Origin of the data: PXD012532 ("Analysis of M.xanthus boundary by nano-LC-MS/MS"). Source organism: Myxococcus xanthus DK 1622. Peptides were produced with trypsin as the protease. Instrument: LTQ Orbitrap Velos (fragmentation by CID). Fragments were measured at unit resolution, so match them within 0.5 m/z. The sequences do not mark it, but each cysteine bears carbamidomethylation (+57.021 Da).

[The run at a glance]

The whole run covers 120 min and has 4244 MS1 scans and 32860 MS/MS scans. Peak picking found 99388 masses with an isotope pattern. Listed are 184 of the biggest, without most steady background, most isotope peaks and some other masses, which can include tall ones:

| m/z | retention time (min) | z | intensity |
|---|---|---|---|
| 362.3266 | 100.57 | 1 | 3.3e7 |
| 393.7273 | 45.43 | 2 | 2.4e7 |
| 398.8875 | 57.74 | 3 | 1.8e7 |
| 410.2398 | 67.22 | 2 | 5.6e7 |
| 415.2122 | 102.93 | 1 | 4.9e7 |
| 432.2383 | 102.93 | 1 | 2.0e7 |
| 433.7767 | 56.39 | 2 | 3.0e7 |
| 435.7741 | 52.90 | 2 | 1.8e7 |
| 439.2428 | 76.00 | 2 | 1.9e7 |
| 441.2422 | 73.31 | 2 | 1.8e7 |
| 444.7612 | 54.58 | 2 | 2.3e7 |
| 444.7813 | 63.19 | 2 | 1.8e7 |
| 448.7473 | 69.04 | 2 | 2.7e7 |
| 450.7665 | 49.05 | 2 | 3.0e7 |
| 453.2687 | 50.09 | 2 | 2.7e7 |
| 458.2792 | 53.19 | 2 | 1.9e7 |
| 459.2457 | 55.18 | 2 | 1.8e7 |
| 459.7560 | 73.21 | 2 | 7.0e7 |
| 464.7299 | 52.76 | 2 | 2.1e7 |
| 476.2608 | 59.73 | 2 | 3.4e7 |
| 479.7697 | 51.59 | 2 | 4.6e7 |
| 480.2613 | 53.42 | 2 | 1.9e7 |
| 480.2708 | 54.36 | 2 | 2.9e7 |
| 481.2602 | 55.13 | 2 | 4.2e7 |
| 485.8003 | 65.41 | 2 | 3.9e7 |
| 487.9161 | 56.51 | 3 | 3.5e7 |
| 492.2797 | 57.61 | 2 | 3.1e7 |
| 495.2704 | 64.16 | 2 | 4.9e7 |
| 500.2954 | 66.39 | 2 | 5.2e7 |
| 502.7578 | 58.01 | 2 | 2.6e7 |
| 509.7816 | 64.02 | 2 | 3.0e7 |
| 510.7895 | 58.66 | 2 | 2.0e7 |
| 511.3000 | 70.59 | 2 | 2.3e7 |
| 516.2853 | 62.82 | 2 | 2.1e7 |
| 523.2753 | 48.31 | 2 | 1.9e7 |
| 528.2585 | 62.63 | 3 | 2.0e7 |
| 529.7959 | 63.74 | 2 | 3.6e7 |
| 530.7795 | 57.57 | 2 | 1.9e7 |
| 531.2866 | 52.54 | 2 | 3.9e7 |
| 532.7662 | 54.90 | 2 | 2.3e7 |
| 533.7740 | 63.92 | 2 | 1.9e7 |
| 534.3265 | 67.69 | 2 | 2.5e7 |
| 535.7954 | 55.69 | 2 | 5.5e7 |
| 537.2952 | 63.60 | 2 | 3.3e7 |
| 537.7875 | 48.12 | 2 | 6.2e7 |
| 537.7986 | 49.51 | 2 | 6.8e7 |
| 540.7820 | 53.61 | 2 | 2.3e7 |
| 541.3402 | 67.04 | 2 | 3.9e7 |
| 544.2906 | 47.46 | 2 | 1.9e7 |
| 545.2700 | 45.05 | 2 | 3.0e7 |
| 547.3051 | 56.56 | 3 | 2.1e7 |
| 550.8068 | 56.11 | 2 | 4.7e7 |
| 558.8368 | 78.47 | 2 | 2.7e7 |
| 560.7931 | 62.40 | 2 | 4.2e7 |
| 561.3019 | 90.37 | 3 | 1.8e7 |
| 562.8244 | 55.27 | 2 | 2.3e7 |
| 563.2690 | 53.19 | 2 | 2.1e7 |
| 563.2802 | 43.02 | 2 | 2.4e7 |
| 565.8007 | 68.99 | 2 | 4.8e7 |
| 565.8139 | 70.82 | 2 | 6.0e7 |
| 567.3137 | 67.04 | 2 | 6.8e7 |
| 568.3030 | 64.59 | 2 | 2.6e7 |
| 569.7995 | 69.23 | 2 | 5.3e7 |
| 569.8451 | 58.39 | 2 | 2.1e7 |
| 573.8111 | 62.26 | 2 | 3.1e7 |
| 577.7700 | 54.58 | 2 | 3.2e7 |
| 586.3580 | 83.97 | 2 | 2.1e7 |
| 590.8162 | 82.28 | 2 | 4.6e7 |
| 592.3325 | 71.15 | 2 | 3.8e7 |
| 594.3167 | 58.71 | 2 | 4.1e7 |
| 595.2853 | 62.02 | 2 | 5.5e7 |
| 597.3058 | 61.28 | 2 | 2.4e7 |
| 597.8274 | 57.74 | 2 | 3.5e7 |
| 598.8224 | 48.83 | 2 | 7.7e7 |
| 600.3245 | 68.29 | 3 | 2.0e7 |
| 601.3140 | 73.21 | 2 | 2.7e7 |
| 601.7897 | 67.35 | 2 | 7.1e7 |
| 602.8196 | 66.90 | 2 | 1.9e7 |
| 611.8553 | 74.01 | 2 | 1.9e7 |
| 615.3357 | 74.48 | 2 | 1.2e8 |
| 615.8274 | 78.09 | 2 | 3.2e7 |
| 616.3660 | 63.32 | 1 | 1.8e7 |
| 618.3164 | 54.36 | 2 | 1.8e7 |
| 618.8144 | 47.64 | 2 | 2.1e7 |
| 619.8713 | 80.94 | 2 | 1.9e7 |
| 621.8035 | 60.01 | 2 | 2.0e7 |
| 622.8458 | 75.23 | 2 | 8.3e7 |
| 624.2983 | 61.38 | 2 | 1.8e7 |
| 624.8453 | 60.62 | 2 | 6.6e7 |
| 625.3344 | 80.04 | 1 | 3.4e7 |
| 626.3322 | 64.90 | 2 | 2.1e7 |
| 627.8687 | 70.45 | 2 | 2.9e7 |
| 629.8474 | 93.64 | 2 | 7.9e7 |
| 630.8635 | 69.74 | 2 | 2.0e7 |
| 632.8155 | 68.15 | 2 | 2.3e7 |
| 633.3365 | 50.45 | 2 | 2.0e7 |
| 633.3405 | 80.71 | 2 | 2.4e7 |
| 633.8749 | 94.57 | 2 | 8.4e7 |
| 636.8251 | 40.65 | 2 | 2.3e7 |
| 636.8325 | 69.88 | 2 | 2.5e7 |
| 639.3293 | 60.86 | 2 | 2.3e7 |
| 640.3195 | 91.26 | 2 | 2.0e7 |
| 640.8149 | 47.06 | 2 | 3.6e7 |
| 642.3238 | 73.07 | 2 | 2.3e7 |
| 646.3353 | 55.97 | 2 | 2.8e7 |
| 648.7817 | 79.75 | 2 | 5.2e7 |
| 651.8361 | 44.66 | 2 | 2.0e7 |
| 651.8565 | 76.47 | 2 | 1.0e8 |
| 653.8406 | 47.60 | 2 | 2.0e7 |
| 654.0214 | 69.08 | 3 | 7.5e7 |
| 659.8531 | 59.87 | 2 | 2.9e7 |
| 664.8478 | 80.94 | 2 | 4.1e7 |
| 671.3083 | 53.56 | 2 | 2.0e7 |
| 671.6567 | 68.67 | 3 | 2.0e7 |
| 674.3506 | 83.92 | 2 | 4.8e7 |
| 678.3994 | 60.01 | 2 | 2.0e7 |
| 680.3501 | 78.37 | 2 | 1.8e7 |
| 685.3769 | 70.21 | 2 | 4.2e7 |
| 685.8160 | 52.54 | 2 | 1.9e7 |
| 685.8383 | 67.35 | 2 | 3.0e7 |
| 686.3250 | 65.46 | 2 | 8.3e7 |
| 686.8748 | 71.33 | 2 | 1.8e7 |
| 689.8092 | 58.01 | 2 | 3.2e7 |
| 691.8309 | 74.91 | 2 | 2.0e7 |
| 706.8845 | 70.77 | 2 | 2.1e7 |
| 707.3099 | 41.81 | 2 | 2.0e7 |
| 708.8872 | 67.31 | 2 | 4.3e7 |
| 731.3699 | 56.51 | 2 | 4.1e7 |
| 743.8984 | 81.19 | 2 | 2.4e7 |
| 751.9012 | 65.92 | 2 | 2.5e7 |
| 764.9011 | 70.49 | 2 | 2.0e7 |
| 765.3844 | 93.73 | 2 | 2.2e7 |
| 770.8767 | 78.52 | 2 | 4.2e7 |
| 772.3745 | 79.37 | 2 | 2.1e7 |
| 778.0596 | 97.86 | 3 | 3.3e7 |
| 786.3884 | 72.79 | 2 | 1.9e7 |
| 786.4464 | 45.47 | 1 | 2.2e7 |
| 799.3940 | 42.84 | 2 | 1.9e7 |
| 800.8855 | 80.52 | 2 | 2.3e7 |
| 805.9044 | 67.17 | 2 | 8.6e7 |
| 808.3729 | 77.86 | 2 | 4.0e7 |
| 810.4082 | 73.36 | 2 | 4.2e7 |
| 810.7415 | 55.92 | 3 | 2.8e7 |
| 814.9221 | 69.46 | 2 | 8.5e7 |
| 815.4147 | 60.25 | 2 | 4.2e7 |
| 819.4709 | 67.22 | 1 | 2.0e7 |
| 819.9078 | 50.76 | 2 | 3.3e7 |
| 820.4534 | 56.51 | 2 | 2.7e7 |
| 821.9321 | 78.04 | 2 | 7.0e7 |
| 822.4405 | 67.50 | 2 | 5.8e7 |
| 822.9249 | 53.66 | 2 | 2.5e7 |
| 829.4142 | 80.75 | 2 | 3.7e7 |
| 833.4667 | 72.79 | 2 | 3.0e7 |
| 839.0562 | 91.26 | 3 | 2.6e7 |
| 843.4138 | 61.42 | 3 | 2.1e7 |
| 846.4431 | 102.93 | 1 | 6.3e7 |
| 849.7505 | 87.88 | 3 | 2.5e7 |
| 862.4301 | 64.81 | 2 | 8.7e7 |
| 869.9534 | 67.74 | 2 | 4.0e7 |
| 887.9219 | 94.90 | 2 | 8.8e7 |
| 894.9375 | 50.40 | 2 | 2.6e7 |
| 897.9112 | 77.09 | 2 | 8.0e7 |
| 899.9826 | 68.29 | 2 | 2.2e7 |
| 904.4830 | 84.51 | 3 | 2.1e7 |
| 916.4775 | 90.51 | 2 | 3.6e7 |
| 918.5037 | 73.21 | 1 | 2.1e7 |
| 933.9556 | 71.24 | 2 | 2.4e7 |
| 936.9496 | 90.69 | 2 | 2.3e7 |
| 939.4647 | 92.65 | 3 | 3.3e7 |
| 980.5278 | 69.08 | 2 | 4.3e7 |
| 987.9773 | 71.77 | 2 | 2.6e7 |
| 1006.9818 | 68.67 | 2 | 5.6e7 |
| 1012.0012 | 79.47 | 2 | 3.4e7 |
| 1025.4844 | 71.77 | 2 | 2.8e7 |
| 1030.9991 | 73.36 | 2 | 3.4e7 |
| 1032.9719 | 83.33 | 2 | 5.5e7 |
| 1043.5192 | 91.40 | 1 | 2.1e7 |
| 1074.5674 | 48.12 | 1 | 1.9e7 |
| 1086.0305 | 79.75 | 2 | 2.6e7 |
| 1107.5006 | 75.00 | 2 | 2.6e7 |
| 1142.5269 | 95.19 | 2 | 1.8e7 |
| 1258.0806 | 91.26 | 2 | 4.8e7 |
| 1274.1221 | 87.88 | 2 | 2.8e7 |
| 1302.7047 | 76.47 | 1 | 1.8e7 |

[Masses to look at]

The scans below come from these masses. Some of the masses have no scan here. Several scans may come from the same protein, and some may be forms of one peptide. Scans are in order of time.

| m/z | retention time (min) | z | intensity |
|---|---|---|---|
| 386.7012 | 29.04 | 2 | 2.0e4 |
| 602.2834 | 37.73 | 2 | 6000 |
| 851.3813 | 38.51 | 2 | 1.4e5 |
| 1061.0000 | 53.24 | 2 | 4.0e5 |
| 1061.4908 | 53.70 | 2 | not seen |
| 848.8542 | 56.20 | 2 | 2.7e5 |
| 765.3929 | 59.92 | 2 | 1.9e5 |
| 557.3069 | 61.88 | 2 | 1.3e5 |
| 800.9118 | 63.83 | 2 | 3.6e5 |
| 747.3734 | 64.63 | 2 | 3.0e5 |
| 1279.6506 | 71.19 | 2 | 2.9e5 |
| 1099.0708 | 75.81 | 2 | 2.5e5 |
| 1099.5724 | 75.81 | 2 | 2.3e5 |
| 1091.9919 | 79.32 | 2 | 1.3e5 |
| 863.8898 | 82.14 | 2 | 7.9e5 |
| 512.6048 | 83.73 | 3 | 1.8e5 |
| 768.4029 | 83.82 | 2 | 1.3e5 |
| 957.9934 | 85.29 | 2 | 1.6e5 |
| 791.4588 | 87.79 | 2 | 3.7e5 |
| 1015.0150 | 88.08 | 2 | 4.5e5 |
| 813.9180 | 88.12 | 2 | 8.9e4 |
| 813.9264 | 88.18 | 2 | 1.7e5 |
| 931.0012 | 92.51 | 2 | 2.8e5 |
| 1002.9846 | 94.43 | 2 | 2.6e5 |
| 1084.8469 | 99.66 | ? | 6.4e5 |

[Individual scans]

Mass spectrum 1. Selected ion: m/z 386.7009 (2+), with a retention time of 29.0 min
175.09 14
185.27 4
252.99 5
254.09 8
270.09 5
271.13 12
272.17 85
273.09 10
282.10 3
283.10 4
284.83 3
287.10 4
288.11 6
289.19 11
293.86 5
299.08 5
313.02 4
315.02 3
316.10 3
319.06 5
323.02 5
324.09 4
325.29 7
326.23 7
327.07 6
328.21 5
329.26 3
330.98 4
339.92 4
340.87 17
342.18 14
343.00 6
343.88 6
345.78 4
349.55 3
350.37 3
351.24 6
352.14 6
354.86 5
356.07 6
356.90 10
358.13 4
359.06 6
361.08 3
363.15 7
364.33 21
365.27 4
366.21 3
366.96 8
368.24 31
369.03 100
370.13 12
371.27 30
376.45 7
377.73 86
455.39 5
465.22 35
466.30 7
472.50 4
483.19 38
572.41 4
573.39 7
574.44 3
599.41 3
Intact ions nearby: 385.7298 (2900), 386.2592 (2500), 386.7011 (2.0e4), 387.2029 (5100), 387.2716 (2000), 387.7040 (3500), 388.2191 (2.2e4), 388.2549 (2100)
Ranked matches:
#1 EGNTVPR, probability 0.80
Protein: Acetyl-coenzyme A synthetase (acsA, Q1D984), if the peptide is right
Peak identities: y1 = 175.09, y2 = 272.17, b3-H2O = 283.10, y3 = 371.27, p-H2O++ = 377.73, b5-H2O = 483.19

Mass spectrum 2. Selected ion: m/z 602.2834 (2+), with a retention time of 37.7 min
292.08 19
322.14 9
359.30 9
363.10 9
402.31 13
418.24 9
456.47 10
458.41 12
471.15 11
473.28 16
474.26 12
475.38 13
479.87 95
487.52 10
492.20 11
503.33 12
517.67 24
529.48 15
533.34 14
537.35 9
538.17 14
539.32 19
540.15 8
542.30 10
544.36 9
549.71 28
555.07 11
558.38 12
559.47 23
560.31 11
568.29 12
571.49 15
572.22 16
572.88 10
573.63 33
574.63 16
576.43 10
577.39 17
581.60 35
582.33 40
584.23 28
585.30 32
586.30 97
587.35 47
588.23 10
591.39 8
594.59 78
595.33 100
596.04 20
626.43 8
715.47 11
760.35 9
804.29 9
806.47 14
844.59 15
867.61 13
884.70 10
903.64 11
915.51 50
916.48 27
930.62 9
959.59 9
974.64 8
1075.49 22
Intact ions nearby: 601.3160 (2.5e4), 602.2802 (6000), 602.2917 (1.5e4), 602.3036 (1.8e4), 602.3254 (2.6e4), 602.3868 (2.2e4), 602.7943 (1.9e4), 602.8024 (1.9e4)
Ranked matches: unassigned

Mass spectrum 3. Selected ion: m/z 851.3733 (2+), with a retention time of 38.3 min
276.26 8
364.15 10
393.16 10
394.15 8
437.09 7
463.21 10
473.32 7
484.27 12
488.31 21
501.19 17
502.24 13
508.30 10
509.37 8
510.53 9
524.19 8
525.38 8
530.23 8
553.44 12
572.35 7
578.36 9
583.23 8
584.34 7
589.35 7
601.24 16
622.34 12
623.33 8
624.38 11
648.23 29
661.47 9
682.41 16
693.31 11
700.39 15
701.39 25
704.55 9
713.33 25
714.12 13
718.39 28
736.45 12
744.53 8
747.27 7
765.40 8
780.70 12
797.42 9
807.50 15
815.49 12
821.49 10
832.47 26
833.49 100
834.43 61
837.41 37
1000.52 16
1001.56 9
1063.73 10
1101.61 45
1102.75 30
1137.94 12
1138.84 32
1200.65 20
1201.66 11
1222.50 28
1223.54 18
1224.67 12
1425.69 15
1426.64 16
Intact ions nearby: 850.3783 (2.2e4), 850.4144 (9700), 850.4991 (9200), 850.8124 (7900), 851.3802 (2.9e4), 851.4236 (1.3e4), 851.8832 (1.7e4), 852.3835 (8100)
Ranked matches:
#1 GGQGSDVTYGSASTTEGK, probability 0.90
Protein: Alpha-2-macroglobulin (MXAN_0585, Q1DES0)
Peak identities: b6-H2O = 484.27, b6 = 502.24, b7-H2O = 583.23, b7 = 601.24, y6 = 622.34, y7 = 693.31, y9 = 837.41, y10 = 1000.52, y10 iso1 = 1001.56, y11 = 1101.61, y11 iso1 = 1102.75, y12 = 1200.65, y12 iso1 = 1201.66

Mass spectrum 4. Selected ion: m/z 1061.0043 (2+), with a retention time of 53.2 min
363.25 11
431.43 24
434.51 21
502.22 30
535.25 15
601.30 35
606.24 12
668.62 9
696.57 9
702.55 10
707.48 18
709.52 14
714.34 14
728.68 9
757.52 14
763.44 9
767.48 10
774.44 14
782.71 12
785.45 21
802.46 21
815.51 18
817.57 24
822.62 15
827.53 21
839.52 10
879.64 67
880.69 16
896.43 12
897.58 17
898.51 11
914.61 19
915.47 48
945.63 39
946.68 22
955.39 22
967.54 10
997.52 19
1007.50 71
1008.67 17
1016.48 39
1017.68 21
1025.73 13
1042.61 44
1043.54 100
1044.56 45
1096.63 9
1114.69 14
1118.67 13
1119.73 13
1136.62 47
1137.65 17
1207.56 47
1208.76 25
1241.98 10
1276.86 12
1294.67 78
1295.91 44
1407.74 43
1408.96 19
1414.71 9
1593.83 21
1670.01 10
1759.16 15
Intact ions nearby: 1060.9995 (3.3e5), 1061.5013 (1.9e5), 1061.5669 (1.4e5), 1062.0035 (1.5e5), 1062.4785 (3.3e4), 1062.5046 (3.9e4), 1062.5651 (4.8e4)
Ranked matches:
#1 LVAEDGELSAEQGDTATATSR, probability 0.99
Protein: Uncharacterized protein (MXAN_0120, Q1DG20)
Peak identities: y3 = 363.25, y5 = 535.25, y7 = 707.48, b7 = 714.34, y8 = 822.62, b8 = 827.53, y9 = 879.64, y9 iso1 = 880.69, b9-H2O = 896.43, b9 = 914.61, b10-H2O = 967.54, y10 = 1007.50, y10 iso1 = 1008.67, b11-H2O = 1096.63, b11 = 1114.69, y11 = 1136.62, y11 iso1 = 1137.65, y12 = 1207.56, y13 = 1294.67, y14 = 1407.74, b14 = 1414.71, y16 = 1593.83

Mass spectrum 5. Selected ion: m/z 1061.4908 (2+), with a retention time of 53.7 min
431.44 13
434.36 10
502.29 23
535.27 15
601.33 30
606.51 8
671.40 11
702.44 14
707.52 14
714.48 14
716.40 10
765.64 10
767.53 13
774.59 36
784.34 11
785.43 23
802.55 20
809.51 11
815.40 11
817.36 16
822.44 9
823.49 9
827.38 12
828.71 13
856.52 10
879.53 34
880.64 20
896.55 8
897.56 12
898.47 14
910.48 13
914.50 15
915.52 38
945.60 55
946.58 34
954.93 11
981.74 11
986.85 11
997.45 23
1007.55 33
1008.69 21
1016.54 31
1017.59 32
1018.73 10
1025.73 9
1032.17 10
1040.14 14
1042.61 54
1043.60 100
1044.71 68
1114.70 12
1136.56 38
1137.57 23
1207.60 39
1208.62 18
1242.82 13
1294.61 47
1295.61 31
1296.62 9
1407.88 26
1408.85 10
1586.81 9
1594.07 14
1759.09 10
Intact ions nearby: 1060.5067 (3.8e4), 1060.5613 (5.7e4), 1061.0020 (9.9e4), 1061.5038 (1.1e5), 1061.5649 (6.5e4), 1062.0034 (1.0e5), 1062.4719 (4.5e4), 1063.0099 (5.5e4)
Ranked matches:
#1 LVAEDGELSAEQGDTATATSR with an M+1 precursor, probability 0.90
Protein: Uncharacterized protein (MXAN_0120, Q1DG20)
Peak identities: y4 = 434.36, y5 = 535.27, y6 = 606.51, y7 = 707.52, b7 = 714.48, b8-H2O = 809.51, y8 = 822.44, b8 = 827.38, y9 = 879.53, y9 iso1 = 880.64, b9-H2O = 896.55, b9 = 914.50, y19++ = 954.93, y10 = 1007.55, y10 iso1 = 1008.69, b11 = 1114.70, y11 = 1136.56, y11 iso1 = 1137.57, y12 = 1207.60, y12 iso1 = 1208.62, y13 = 1294.61, y13 iso1 = 1295.61, b16 = 1586.81

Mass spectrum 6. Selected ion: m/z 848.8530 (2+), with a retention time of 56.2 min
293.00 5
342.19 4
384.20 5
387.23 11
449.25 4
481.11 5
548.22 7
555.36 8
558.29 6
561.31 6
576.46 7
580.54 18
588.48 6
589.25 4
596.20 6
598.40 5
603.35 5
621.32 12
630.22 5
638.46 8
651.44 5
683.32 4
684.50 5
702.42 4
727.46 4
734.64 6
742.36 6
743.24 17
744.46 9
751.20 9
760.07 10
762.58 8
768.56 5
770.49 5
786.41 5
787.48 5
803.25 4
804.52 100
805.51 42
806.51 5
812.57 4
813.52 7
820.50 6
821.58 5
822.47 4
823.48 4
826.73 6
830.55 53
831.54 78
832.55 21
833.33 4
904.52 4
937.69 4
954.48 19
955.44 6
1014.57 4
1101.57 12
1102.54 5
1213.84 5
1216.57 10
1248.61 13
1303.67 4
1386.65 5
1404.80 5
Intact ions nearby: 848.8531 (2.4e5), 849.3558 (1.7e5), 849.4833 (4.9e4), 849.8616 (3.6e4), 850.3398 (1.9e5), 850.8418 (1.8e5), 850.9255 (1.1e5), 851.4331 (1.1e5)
Ranked matches: none found

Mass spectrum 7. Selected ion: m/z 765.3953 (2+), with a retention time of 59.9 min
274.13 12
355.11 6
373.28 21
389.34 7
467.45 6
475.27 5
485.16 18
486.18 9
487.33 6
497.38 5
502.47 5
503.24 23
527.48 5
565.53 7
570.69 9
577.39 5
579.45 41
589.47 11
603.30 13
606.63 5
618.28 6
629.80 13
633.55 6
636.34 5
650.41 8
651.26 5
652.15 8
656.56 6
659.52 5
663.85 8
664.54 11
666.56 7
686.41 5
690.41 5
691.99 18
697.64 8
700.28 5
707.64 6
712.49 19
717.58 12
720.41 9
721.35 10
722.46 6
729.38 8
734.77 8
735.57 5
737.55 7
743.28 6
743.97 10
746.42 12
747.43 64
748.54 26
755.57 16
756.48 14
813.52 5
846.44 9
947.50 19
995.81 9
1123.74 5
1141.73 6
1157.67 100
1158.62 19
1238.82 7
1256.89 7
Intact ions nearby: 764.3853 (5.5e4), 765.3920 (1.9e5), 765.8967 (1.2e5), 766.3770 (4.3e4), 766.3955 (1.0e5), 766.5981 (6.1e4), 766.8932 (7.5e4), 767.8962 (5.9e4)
Ranked matches:
#1 AEATPLTEQSIDVR, probability 0.99
Protein: Alpha-2-macroglobulin (MXAN_0585, Q1DES0)
Peak identities: y2 = 274.13, b4-H2O = 355.11, b4 = 373.28, y3 = 389.34, y4 = 502.47, b6-H2O = 565.53, y10++ = 579.45, y5 = 589.47, y11++ = 629.80, b7-H2O = 666.56, y6 = 717.58, b8 = 813.52, y7 = 846.44, y8 = 947.50, b11-H2O = 1123.74, b11 = 1141.73, y10 = 1157.67, y10 iso1 = 1158.62, b12-H2O = 1238.82

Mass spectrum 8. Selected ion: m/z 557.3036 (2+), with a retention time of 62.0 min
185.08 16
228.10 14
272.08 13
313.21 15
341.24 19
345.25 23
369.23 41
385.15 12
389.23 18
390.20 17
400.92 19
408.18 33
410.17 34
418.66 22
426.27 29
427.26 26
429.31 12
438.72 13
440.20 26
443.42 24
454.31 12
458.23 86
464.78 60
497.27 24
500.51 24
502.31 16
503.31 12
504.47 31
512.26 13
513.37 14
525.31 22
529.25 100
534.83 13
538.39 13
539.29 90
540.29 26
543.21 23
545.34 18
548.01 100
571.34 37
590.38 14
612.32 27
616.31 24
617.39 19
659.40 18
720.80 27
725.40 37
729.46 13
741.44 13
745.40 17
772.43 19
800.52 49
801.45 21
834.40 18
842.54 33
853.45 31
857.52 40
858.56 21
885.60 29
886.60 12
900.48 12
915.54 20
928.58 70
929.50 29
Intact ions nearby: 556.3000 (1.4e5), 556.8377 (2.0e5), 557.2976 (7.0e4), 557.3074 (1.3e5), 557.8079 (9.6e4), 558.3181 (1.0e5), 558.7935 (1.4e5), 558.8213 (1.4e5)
Ranked matches:
#1 FLQLDQPPR, probability 0.99
Protein: Uncharacterized protein (MXAN_1592, Q1DBX9)
Peak identities: y2 = 272.08, y3 = 369.23, b3 = 389.23, y4 = 497.27, b4 = 502.31, p-H2O++ = 548.01, y5 = 612.32, y6 = 725.40, b6 = 745.40, b7 = 842.54, y7 = 853.45

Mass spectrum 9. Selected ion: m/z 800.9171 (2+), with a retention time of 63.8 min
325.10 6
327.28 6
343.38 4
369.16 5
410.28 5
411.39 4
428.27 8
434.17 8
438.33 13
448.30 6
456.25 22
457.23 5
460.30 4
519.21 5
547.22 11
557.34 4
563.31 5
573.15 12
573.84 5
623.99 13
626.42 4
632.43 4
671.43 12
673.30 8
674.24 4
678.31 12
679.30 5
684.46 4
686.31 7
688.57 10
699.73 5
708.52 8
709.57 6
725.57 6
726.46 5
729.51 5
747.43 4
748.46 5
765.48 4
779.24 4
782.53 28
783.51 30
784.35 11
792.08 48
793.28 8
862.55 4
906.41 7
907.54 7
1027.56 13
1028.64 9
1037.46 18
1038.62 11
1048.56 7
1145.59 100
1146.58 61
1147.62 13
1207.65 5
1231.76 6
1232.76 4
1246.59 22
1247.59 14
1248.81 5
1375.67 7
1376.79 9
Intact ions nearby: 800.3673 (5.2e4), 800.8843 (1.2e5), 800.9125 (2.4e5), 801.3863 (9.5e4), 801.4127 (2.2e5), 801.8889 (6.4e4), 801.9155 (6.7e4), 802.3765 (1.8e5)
Ranked matches:
#1 ALGLTPDADDTATIAR, probability 0.99
Protein: Uncharacterized protein (MXAN_0120, Q1DG20)
Peak identities: a4 = 327.28, a5 = 428.27, b5-H2O = 438.33, b5 = 456.25, b5 iso1 = 457.23, y4 = 460.30, y11++ = 573.15, y12++ = 623.99, y6 = 632.43, y13-H2O++ = 671.43, y7-H2O = 729.51, y7 = 747.43, y15++ = 765.48, p-H2O++ = 792.08, y8 = 862.55, y10 = 1048.56, y11 = 1145.59, y11 iso1 = 1146.58, y12 = 1246.59, y12 iso1 = 1247.59

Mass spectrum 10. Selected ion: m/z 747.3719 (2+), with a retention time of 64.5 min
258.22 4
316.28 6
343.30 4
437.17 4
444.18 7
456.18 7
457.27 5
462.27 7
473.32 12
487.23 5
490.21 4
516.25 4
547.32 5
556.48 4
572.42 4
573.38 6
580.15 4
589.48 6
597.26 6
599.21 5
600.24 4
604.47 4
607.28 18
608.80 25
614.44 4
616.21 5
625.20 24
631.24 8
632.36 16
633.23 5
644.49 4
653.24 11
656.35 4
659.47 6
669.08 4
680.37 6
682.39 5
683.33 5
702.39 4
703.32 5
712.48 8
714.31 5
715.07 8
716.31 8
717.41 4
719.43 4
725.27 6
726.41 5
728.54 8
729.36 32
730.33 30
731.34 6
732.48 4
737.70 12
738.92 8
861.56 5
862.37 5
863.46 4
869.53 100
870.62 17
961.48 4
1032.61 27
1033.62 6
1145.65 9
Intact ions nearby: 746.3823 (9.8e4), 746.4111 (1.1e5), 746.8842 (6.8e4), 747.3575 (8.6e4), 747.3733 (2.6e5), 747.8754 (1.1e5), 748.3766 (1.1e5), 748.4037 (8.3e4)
Ranked matches:
#1 TSCLYPNAELVAR, probability 0.90
Protein: Proline iminopeptidase (pip, Q1CZN2)
Peak identities: b4-H2O = 444.18, b4 = 462.27, y10++ = 573.38, a5 = 597.26, b5-H2O = 607.28, b5 = 625.20, y11++ = 653.24, y8 = 869.53, y8 iso1 = 870.62, y9 = 1032.61, y9 iso1 = 1033.62, y10 = 1145.65

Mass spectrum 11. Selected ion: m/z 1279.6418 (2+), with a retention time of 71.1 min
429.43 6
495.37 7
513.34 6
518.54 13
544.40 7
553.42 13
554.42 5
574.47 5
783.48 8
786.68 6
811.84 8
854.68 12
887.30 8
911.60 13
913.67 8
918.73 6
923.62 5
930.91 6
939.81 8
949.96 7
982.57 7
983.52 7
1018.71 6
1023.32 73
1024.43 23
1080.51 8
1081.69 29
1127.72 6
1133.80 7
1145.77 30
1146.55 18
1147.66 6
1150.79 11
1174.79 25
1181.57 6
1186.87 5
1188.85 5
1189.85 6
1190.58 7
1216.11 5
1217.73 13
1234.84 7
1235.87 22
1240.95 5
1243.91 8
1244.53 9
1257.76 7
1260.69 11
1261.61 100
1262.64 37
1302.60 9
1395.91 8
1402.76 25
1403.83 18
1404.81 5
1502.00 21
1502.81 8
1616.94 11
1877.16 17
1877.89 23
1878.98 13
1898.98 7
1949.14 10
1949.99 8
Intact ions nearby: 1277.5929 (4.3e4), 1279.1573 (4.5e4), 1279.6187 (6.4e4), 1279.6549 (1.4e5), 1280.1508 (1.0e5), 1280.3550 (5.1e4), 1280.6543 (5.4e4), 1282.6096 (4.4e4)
Ranked matches: no peptide assigned

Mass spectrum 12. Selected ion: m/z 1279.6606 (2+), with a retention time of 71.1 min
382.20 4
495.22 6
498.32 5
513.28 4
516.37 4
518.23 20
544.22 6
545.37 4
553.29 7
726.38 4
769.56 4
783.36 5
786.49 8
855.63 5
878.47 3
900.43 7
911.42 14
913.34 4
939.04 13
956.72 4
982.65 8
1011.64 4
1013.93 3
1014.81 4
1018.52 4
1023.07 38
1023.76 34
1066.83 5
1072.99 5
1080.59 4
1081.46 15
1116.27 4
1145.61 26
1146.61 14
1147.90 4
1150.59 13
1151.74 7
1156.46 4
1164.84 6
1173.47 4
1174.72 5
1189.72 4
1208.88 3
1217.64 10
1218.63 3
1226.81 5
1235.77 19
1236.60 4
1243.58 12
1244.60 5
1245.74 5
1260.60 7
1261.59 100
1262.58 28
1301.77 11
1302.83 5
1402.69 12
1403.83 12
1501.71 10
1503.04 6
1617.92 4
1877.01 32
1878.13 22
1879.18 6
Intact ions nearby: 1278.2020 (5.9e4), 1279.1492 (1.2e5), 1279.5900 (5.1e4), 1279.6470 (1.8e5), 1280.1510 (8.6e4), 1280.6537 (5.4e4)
Ranked matches:
#1 VLNSVPAPYDVTGVYAGATEPTHAK with an M+1 precursor, probability 0.95
Protein: LarA-like N-terminal domain-containing protein (MXAN_1529, Q1DC42)
Peak identities: b5-H2O = 495.22, b5 = 513.28, y5 = 553.29, y7 = 783.36, y9 = 911.42, y18++ = 939.04, y10 = 982.65, y20++ = 1023.07, y22++ = 1116.27, y11 = 1145.61, y11 iso1 = 1146.61, y12-H2O = 1226.81, y13 = 1301.77, y13 iso1 = 1302.83, y14 = 1402.69, y14 iso1 = 1403.83, y15 = 1501.71, y18 = 1877.01, y18 iso1 = 1878.13

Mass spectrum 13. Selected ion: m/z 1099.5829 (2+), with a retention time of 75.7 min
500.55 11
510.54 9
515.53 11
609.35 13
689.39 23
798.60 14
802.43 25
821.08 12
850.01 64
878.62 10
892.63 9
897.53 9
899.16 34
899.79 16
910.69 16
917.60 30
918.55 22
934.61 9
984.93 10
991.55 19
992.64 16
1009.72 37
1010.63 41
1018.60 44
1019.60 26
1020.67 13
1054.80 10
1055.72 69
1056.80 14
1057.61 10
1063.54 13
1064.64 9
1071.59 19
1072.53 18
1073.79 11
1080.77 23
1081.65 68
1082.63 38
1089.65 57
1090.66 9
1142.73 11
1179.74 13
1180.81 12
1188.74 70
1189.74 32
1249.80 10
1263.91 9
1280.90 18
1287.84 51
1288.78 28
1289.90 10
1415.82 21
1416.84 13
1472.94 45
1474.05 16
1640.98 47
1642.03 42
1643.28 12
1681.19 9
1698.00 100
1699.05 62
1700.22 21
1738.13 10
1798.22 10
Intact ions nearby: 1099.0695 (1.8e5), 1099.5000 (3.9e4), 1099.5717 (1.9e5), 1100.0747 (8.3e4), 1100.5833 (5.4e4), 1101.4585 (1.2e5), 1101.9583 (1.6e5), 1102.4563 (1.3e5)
Ranked matches:
#1 LSEAVGPAGQVVATDINDEALK with an M+1 precursor, probability 0.99
Protein: Methyltransferase type 12 domain-containing protein (MXAN_0512, Q1DEZ2)
Peak identities: y6 = 689.39, y7 = 802.43, y16++ = 821.08, b10-H2O = 892.63, y18++ = 899.16, b10 = 910.69, y8 = 917.60, y8 iso1 = 918.55, y19++ = 934.61, b11-H2O = 991.55, b11 = 1009.72, y9 = 1018.60, y9 iso1 = 1019.60, y10-H2O = 1071.59, a12 = 1080.77, y10 = 1089.65, b13 = 1179.74, b13 iso1 = 1180.81, y11 = 1188.74, y11 iso1 = 1189.74, b14 = 1280.90, y12 = 1287.84, y12 iso1 = 1288.78, y13 = 1415.82, y13 iso1 = 1416.84, y14 = 1472.94, y14 iso1 = 1474.05, y16 = 1640.98, y16 iso1 = 1642.03, y17 = 1698.00, y17 iso1 = 1699.05, b18 = 1738.13

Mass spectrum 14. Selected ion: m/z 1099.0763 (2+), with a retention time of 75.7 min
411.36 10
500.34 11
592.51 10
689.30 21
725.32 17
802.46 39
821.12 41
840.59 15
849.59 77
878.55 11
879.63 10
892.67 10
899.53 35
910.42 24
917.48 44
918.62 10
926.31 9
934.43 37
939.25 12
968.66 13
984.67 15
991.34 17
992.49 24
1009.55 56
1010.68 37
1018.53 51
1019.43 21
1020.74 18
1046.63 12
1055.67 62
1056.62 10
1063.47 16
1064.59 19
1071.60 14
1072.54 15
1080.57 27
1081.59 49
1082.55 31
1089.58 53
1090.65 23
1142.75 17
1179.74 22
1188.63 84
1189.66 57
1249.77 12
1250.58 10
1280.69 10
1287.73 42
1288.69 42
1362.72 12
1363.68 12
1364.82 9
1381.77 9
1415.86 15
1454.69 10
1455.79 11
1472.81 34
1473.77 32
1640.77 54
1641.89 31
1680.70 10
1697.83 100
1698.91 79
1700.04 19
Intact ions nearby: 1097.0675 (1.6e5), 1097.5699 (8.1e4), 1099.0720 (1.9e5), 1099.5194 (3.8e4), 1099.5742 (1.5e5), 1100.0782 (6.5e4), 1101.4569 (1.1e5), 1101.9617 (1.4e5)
Ranked matches:
#1 LSEAVGPAGQVVATDINDEALK, probability 0.99
Protein: Methyltransferase type 12 domain-containing protein (MXAN_0512, Q1DEZ2)
Peak identities: b5 = 500.34, y6 = 689.30, b8 = 725.32, y7 = 802.46, y16++ = 821.12, y17-H2O++ = 840.59, y17++ = 849.59, b10 = 910.42, y8 = 917.48, y8 iso1 = 918.62, y19++ = 934.43, b11-NH3 = 992.49, b11 = 1009.55, b11 iso1 = 1010.68, y9 = 1018.53, y9 iso1 = 1019.43, y10-H2O = 1071.60, y10-NH3 = 1072.54, y10 = 1089.58, b13 = 1179.74, y11 = 1188.63, y11 iso1 = 1189.66, b14 = 1280.69, y12 = 1287.73, y12 iso1 = 1288.69, y13 = 1415.86, y14-H2O = 1454.69, y14-NH3 = 1455.79, y14 = 1472.81, y14 iso1 = 1473.77, y16 = 1640.77, y16 iso1 = 1641.89, y17 = 1697.83, y17 iso1 = 1698.91

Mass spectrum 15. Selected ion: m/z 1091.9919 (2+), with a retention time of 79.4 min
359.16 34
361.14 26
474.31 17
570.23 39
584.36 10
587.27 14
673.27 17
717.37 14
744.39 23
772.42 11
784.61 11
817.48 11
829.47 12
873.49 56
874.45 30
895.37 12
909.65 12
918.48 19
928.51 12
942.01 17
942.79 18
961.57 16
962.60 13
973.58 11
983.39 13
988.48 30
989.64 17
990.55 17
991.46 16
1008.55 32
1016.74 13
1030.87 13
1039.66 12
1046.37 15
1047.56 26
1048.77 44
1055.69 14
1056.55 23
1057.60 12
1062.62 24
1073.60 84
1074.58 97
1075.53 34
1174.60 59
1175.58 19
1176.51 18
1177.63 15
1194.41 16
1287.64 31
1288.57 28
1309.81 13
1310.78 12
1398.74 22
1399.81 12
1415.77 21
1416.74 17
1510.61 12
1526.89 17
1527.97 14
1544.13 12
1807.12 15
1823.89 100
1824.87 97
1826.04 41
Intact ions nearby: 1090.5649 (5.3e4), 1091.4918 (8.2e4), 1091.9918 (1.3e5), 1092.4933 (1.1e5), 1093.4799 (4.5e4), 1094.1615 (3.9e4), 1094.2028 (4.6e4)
Ranked matches:
#1 SMEQYQQLWDEAAKDPDK with an M+1 precursor, probability 0.99
Protein: Acetyl-coenzyme A synthetase (acsA, Q1D984)
Peak identities: y3 = 359.16, y4 = 474.31, y5-H2O = 584.36, y6 = 673.27, y7 = 744.39, y13++ = 772.42, y8 = 873.49, y8 iso1 = 874.45, b7 = 895.37, y9 = 988.48, y9 iso1 = 989.64, b8 = 1008.55, y10 = 1174.60, y10 iso1 = 1175.58, y11 = 1287.64, y11 iso1 = 1288.57, y12-NH3 = 1398.74, y12-NH3 iso1 = 1399.81, y12 = 1415.77, y12 iso1 = 1416.74, b15 = 1823.89, b15 iso1 = 1824.87

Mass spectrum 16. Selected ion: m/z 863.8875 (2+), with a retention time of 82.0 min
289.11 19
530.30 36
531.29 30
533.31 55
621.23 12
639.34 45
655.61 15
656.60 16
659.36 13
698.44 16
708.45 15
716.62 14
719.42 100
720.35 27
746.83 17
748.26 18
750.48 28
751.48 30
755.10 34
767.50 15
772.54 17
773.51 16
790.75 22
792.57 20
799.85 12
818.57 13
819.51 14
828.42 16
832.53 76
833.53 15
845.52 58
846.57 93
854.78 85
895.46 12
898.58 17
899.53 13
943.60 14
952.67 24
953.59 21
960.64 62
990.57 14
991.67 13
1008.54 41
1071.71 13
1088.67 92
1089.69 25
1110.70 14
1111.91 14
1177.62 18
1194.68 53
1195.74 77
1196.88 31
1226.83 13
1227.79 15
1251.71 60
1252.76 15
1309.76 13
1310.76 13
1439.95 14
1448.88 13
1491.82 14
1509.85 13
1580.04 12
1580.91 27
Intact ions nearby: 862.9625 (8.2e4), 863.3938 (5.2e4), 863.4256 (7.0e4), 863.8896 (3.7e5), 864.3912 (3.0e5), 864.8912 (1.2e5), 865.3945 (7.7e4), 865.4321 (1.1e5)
Ranked matches:
#1 SMEQYQQLWDEAAK, probability 0.99
Protein: Acetyl-coenzyme A synthetase (acsA, Q1D984)
Peak identities: y5 = 533.31, b5 = 639.34, y6 = 719.42, y6 iso1 = 720.35, b6-NH3 = 750.48, y12++ = 755.10, b6 = 767.50, y7 = 832.53, y7 iso1 = 833.53, p-H2O++ = 854.78, b7 = 895.46, y8-NH3 = 943.60, y8 = 960.64, b8-H2O = 990.57, b8 = 1008.54, y9 = 1088.67, y9 iso1 = 1089.69, b9-NH3 = 1177.62, b9 = 1194.68, y10 = 1251.71, y10 iso1 = 1252.76, b10 = 1309.76, y12-NH3 or b12-H2O = 1491.82, b12 = 1509.85, b13 = 1580.91

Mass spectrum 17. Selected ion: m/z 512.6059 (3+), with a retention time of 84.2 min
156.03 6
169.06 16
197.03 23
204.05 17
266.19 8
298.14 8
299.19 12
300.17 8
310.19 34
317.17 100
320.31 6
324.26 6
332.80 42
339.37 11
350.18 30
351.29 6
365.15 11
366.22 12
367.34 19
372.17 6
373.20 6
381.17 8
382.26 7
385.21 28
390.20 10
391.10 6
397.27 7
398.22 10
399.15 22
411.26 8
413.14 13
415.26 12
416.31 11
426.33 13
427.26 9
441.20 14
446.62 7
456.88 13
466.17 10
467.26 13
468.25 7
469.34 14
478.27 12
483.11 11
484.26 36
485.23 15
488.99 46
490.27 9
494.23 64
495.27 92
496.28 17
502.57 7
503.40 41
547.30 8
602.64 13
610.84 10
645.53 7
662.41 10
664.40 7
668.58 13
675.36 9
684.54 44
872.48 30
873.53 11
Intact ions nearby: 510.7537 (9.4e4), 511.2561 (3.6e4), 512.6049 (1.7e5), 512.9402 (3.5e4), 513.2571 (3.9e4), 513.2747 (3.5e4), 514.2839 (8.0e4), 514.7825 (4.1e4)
Ranked matches:
#1 APFQTVLDWKPPH, probability 0.99
Protein: Acetyl-coenzyme A synthetase (acsA, Q1D984)
Peak identities: y1 = 156.03, b2 = 169.06, b3-H2O or y7+++ = 298.14, y5++ = 332.80, y3 = 350.18, y3 iso1 = 351.29, y9+++ = 365.15, y6++ = 390.20, y7++ = 446.62, y11+++ = 456.88, y4 = 478.27, y12+++ = 488.99, y10++ = 610.84, y5 = 664.40, y11++ = 684.54, b8 = 872.48, b8 iso1 = 873.53

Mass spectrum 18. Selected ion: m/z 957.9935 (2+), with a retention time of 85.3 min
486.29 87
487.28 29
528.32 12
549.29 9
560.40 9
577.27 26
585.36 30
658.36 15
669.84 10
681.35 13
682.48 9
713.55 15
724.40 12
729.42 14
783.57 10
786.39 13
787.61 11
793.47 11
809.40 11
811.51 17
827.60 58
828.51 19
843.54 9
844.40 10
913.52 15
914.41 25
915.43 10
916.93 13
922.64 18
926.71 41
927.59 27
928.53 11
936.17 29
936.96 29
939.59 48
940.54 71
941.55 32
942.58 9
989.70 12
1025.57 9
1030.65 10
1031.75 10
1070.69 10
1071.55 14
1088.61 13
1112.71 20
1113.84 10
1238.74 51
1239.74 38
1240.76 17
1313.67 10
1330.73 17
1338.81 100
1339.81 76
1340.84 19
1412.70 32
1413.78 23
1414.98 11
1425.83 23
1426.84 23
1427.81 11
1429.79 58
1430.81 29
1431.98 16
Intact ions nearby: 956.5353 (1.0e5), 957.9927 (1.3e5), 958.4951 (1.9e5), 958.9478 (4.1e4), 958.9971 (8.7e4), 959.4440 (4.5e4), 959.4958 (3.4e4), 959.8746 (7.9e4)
Ranked matches:
#1 LNDFSPESVVNQVPELK, probability 0.99
Protein: Type VI secretion system-associated protein (MXAN_4807, Q1D305)
Peak identities: y4 = 486.29, y4 iso1 = 487.28, a5 = 549.29, b5-NH3 = 560.40, b5 = 577.27, y5 = 585.36, y6 = 713.55, b7-NH3 = 786.39, y7 = 827.60, y7 iso1 = 828.51, y8 = 926.71, y8 iso1 = 927.59, b9 = 989.70, y9 = 1025.57, b10-H2O = 1070.69, b10-NH3 = 1071.55, b10 = 1088.61, y10 = 1112.71, y10 iso1 = 1113.84, b12-NH3 = 1313.67, b12 = 1330.73, y12 = 1338.81, y12 iso1 = 1339.81, b13-NH3 = 1412.70, b13-NH3 iso1 = 1413.78, y13 = 1425.83, y13 iso1 = 1426.84, b13 = 1429.79, b13 iso1 = 1430.81

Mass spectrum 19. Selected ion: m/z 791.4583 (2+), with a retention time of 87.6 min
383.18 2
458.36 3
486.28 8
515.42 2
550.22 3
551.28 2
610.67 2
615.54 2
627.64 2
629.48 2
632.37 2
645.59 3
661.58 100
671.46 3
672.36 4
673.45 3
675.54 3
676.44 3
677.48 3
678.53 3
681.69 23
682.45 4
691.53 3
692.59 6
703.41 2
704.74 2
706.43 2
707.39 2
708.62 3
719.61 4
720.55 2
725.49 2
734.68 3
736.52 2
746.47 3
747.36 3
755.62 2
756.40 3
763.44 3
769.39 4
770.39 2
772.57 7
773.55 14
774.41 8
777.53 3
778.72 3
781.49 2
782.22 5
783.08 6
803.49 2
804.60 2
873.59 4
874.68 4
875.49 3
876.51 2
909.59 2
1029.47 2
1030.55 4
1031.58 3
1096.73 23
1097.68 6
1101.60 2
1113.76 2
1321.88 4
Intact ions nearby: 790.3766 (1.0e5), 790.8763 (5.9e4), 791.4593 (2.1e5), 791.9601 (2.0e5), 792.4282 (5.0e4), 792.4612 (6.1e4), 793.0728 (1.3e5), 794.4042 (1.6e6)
Ranked matches:
#1 FLPGAPSGLLQVGGLR, probability 0.60
Protein: Uncharacterized protein (MXAN_4181, Q1D4R7), if the peptide is right
Peak identities: a5 = 458.36, b5 = 486.28, y6 = 629.48, y14++ = 661.58, y11 = 1096.73, y11 iso1 = 1097.68, y14 = 1321.88

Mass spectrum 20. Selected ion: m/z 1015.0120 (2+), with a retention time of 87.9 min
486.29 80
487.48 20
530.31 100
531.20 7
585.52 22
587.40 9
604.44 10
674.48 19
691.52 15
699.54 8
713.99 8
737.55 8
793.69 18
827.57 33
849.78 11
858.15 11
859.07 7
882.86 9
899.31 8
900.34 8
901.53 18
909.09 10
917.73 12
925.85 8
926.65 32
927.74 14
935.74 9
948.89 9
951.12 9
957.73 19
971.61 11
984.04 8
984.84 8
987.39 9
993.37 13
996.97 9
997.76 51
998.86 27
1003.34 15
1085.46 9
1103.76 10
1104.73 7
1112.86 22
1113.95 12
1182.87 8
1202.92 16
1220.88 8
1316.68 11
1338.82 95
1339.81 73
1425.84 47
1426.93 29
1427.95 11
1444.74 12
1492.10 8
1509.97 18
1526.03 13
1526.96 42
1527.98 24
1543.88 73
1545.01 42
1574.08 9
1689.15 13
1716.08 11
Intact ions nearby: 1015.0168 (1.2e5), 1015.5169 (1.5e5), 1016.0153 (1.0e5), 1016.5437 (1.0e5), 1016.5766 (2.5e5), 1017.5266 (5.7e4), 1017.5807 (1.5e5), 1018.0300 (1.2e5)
Compared with scan 18, this peptide measures about 114.04 Da heavier. Shared peaks include that scan's y4, y5, y7, y8, y10, y12 and y13. Shifted by that mass: that scan's b5 to 691.52 (b6 here), b9 to 1103.76 (b10 here), b12 to 1444.74 (b13 here), b13 to 1543.88 (b14 here).
Ranked matches:
#1 NLNDFSPESVVNQVPELK, probability 0.99
Protein: Type VI secretion system-associated protein (MXAN_4807, Q1D305)
Peak identities: y4 = 486.29, y4 iso1 = 487.48, y5 = 585.52, b5-NH3 = 587.40, b5 = 604.44, b6-NH3 = 674.48, b6 = 691.52, y7 = 827.57, y16++ = 901.53, y8 = 926.65, y8 iso1 = 927.74, b10 = 1103.76, b10 iso1 = 1104.73, y10 = 1112.86, y10 iso1 = 1113.95, b12 = 1316.68, y12 = 1338.82, y12 iso1 = 1339.81, y13 = 1425.84, y13 iso1 = 1426.93, b13 = 1444.74, b14 = 1543.88, b14 iso1 = 1545.01

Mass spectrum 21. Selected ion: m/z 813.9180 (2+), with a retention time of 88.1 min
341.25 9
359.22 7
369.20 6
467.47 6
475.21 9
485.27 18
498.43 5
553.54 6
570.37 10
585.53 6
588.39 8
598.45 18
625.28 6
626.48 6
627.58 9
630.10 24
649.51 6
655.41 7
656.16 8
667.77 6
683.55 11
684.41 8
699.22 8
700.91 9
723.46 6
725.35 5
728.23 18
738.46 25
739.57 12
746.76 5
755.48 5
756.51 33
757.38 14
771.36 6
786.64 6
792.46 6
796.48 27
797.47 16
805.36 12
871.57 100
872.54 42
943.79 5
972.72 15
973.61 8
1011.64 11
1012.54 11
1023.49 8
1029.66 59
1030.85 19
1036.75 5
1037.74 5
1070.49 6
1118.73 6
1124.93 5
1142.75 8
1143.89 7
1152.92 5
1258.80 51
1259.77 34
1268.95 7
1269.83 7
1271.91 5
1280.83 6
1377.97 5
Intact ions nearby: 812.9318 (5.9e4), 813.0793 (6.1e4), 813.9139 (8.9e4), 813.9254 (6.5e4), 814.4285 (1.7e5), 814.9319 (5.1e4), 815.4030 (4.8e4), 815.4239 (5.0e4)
Ranked matches:
#1 LLEELGTPWLQDGR, probability 0.90
Protein: Uncharacterized protein (MXAN_3025, Q1D7Y9)
Peak identities: b4-H2O = 467.47, y4 = 475.21, b4 = 485.27, a5 or y5-H2O = 570.37, y5 = 588.39, b5 = 598.45, a6 or y11-H2O++ = 627.58, b6 = 655.41, y12++ = 700.91, b7-H2O = 738.46, b7-H2O iso1 = 739.57, b7 = 756.51, b7 iso1 = 757.38, p-H2O++ = 805.36, y7 = 871.57, y7 iso1 = 872.54, y8 = 972.72, y8 iso1 = 973.61, y9-H2O or a9 = 1011.64, y9 = 1029.66, y9 iso1 = 1030.85, y10 = 1142.75, y10 iso1 = 1143.89, b10 = 1152.92, y11 = 1271.91, b11 = 1280.83, b12-H2O = 1377.97

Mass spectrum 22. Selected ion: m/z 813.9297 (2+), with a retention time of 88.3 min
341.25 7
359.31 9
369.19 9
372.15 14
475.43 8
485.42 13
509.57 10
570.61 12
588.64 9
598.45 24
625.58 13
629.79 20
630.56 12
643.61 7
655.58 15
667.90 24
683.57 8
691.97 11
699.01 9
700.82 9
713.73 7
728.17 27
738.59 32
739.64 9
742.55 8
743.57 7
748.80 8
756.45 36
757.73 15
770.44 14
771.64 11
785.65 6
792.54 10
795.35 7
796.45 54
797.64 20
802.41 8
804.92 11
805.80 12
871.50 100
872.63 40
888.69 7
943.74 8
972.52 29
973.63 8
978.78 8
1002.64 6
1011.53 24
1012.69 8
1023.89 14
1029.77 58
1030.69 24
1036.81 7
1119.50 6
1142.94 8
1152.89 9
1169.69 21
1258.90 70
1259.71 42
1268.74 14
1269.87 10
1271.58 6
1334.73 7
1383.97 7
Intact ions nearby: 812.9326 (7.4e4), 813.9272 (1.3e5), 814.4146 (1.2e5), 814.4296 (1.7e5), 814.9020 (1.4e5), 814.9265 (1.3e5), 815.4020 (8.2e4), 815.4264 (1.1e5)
Same precursor as scan 21 and at about the same time. Shared peaks include scan 21's b7, b10, y4, y5, y7, y8, y9 and y11.
Ranked matches:
#1 LLEELGTPWLQDGR, probability 0.99
Protein: Uncharacterized protein (MXAN_3025, Q1D7Y9)
Peak identities: y4 = 475.43, b4 = 485.42, y5 = 588.64, b5 = 598.45, b6 = 655.58, b7-H2O = 738.59, b7-H2O iso1 = 739.64, b7 = 756.45, y13++ = 757.73, p-H2O++ = 804.92, y7 = 871.50, y7 iso1 = 872.63, y8 = 972.52, y8 iso1 = 973.63, y9-H2O or a9 = 1011.53, y9 = 1029.77, y9 iso1 = 1030.69, b10 = 1152.89, y11 = 1271.58

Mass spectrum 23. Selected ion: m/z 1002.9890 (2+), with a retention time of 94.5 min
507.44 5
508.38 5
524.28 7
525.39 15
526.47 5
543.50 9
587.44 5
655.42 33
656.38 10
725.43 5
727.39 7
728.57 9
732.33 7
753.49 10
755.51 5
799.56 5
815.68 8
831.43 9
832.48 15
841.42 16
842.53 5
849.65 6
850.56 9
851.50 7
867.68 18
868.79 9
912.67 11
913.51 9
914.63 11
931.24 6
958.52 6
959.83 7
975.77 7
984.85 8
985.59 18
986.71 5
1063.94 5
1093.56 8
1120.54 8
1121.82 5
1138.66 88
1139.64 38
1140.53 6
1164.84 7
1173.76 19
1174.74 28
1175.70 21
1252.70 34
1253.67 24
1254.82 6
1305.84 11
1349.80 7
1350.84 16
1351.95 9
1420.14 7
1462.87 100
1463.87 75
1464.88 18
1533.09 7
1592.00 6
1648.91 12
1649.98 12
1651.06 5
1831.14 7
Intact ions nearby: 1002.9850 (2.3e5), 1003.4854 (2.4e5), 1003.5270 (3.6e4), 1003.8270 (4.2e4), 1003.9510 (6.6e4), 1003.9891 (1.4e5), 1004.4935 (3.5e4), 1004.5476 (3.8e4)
Ranked matches:
#1 LGSVGEPINPEAWMWYR, probability 0.99
Protein: Acetyl-coenzyme A synthetase (acsA, Q1D984)
Peak identities: y3-NH3 = 507.44, y3 = 524.28, b6-H2O = 525.39, b6-H2O iso1 = 526.47, b6 = 543.50, y4 = 655.42, y4 iso1 = 656.38, b8 = 753.49, y5 = 841.42, y5 iso1 = 842.53, b9-H2O = 849.65, b9-NH3 = 850.56, b9 = 867.68, b9 iso1 = 868.79, y6 = 912.67, b11 = 1093.56, y8-H2O = 1120.54, y8 = 1138.66, y8 iso1 = 1139.64, b12 = 1164.84, y9 = 1252.70, y9 iso1 = 1253.67, b13 = 1350.84, b13 iso1 = 1351.95, y11 = 1462.87, y11 iso1 = 1463.87, y12 = 1592.00, y13 = 1648.91, y13 iso1 = 1649.98, b16 = 1831.14

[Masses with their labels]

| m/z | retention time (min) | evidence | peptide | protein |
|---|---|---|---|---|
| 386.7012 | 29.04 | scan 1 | EGNTVPR (uncertain) | acsA, if the peptide is right |
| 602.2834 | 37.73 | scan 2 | unknown | - |
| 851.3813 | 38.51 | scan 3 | GGQGSDVTYGSASTTEGK | Alpha-2-macroglobulin (Q1DES0) |
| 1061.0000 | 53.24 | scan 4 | LVAEDGELSAEQGDTATATSR | Uncharacterized protein (Q1DG20) |
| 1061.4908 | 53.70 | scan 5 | LVAEDGELSAEQGDTATATSR with an M+1 precursor | Uncharacterized protein (Q1DG20) |
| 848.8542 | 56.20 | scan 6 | unknown | - |
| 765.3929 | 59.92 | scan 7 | AEATPLTEQSIDVR | Alpha-2-macroglobulin (Q1DES0) |
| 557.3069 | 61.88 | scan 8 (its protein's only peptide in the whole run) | FLQLDQPPR | Uncharacterized protein (Q1DBX9) (rests on one peptide) |
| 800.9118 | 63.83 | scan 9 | ALGLTPDADDTATIAR | Uncharacterized protein (Q1DG20) |
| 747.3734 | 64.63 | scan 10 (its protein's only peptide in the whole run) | TSCLYPNAELVAR | pip (rests on one peptide) |
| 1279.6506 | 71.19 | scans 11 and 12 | VLNSVPAPYDVTGVYAGATEPTHAK with an M+1 precursor | LarA-like N-terminal domain-containing protein (Q1DC42) |
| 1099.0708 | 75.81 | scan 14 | LSEAVGPAGQVVATDINDEALK | Methyltransferase type 12 domain-containing protein (Q1DEZ2) |
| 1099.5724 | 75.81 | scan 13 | LSEAVGPAGQVVATDINDEALK with an M+1 precursor | Methyltransferase type 12 domain-containing protein (Q1DEZ2) |
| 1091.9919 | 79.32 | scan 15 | SMEQYQQLWDEAAKDPDK with an M+1 precursor | acsA |
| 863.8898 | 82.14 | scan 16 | SMEQYQQLWDEAAK | acsA |
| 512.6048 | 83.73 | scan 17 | APFQTVLDWKPPH | acsA |
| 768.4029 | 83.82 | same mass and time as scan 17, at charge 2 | APFQTVLDWKPPH | acsA |
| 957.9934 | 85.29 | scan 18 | LNDFSPESVVNQVPELK | Type VI secretion system-associated protein (Q1D305) |
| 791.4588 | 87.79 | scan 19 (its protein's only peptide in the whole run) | FLPGAPSGLLQVGGLR (uncertain) | Uncharacterized protein (Q1D4R7), if the peptide is right (rests on one peptide) |
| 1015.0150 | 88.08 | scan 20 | NLNDFSPESVVNQVPELK | Type VI secretion system-associated protein (Q1D305) |
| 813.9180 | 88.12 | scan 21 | LLEELGTPWLQDGR | Uncharacterized protein (Q1D7Y9) |
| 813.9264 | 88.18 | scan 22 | LLEELGTPWLQDGR | Uncharacterized protein (Q1D7Y9) |
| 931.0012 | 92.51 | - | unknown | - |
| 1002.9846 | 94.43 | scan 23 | LGSVGEPINPEAWMWYR | acsA |
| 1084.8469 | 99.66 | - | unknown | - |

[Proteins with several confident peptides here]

- Scans 3 and 7: 2 peptides of Alpha-2-macroglobulin (MXAN_0585, Q1DES0). These scans cover residues 458-475 and 777-790 of its 1572 residues.
- Scans 4, 5 and 9: 2 peptides of Uncharacterized protein (MXAN_0120, Q1DG20). These scans cover residues 77-97 and 110-125 of its 136 residues.
- Scans 15, 16, 17 and 23: 4 peptides of Acetyl-coenzyme A synthetase (acsA, Q1D984). These scans cover residues 39-56, 70-82 and 396-412 of its 658 residues. Scan 1 may belong here too.
- Scans 18 and 20: 2 peptides of Type VI secretion system-associated protein (MXAN_4807, Q1D305). These scans cover residues 97-114 of its 164 residues.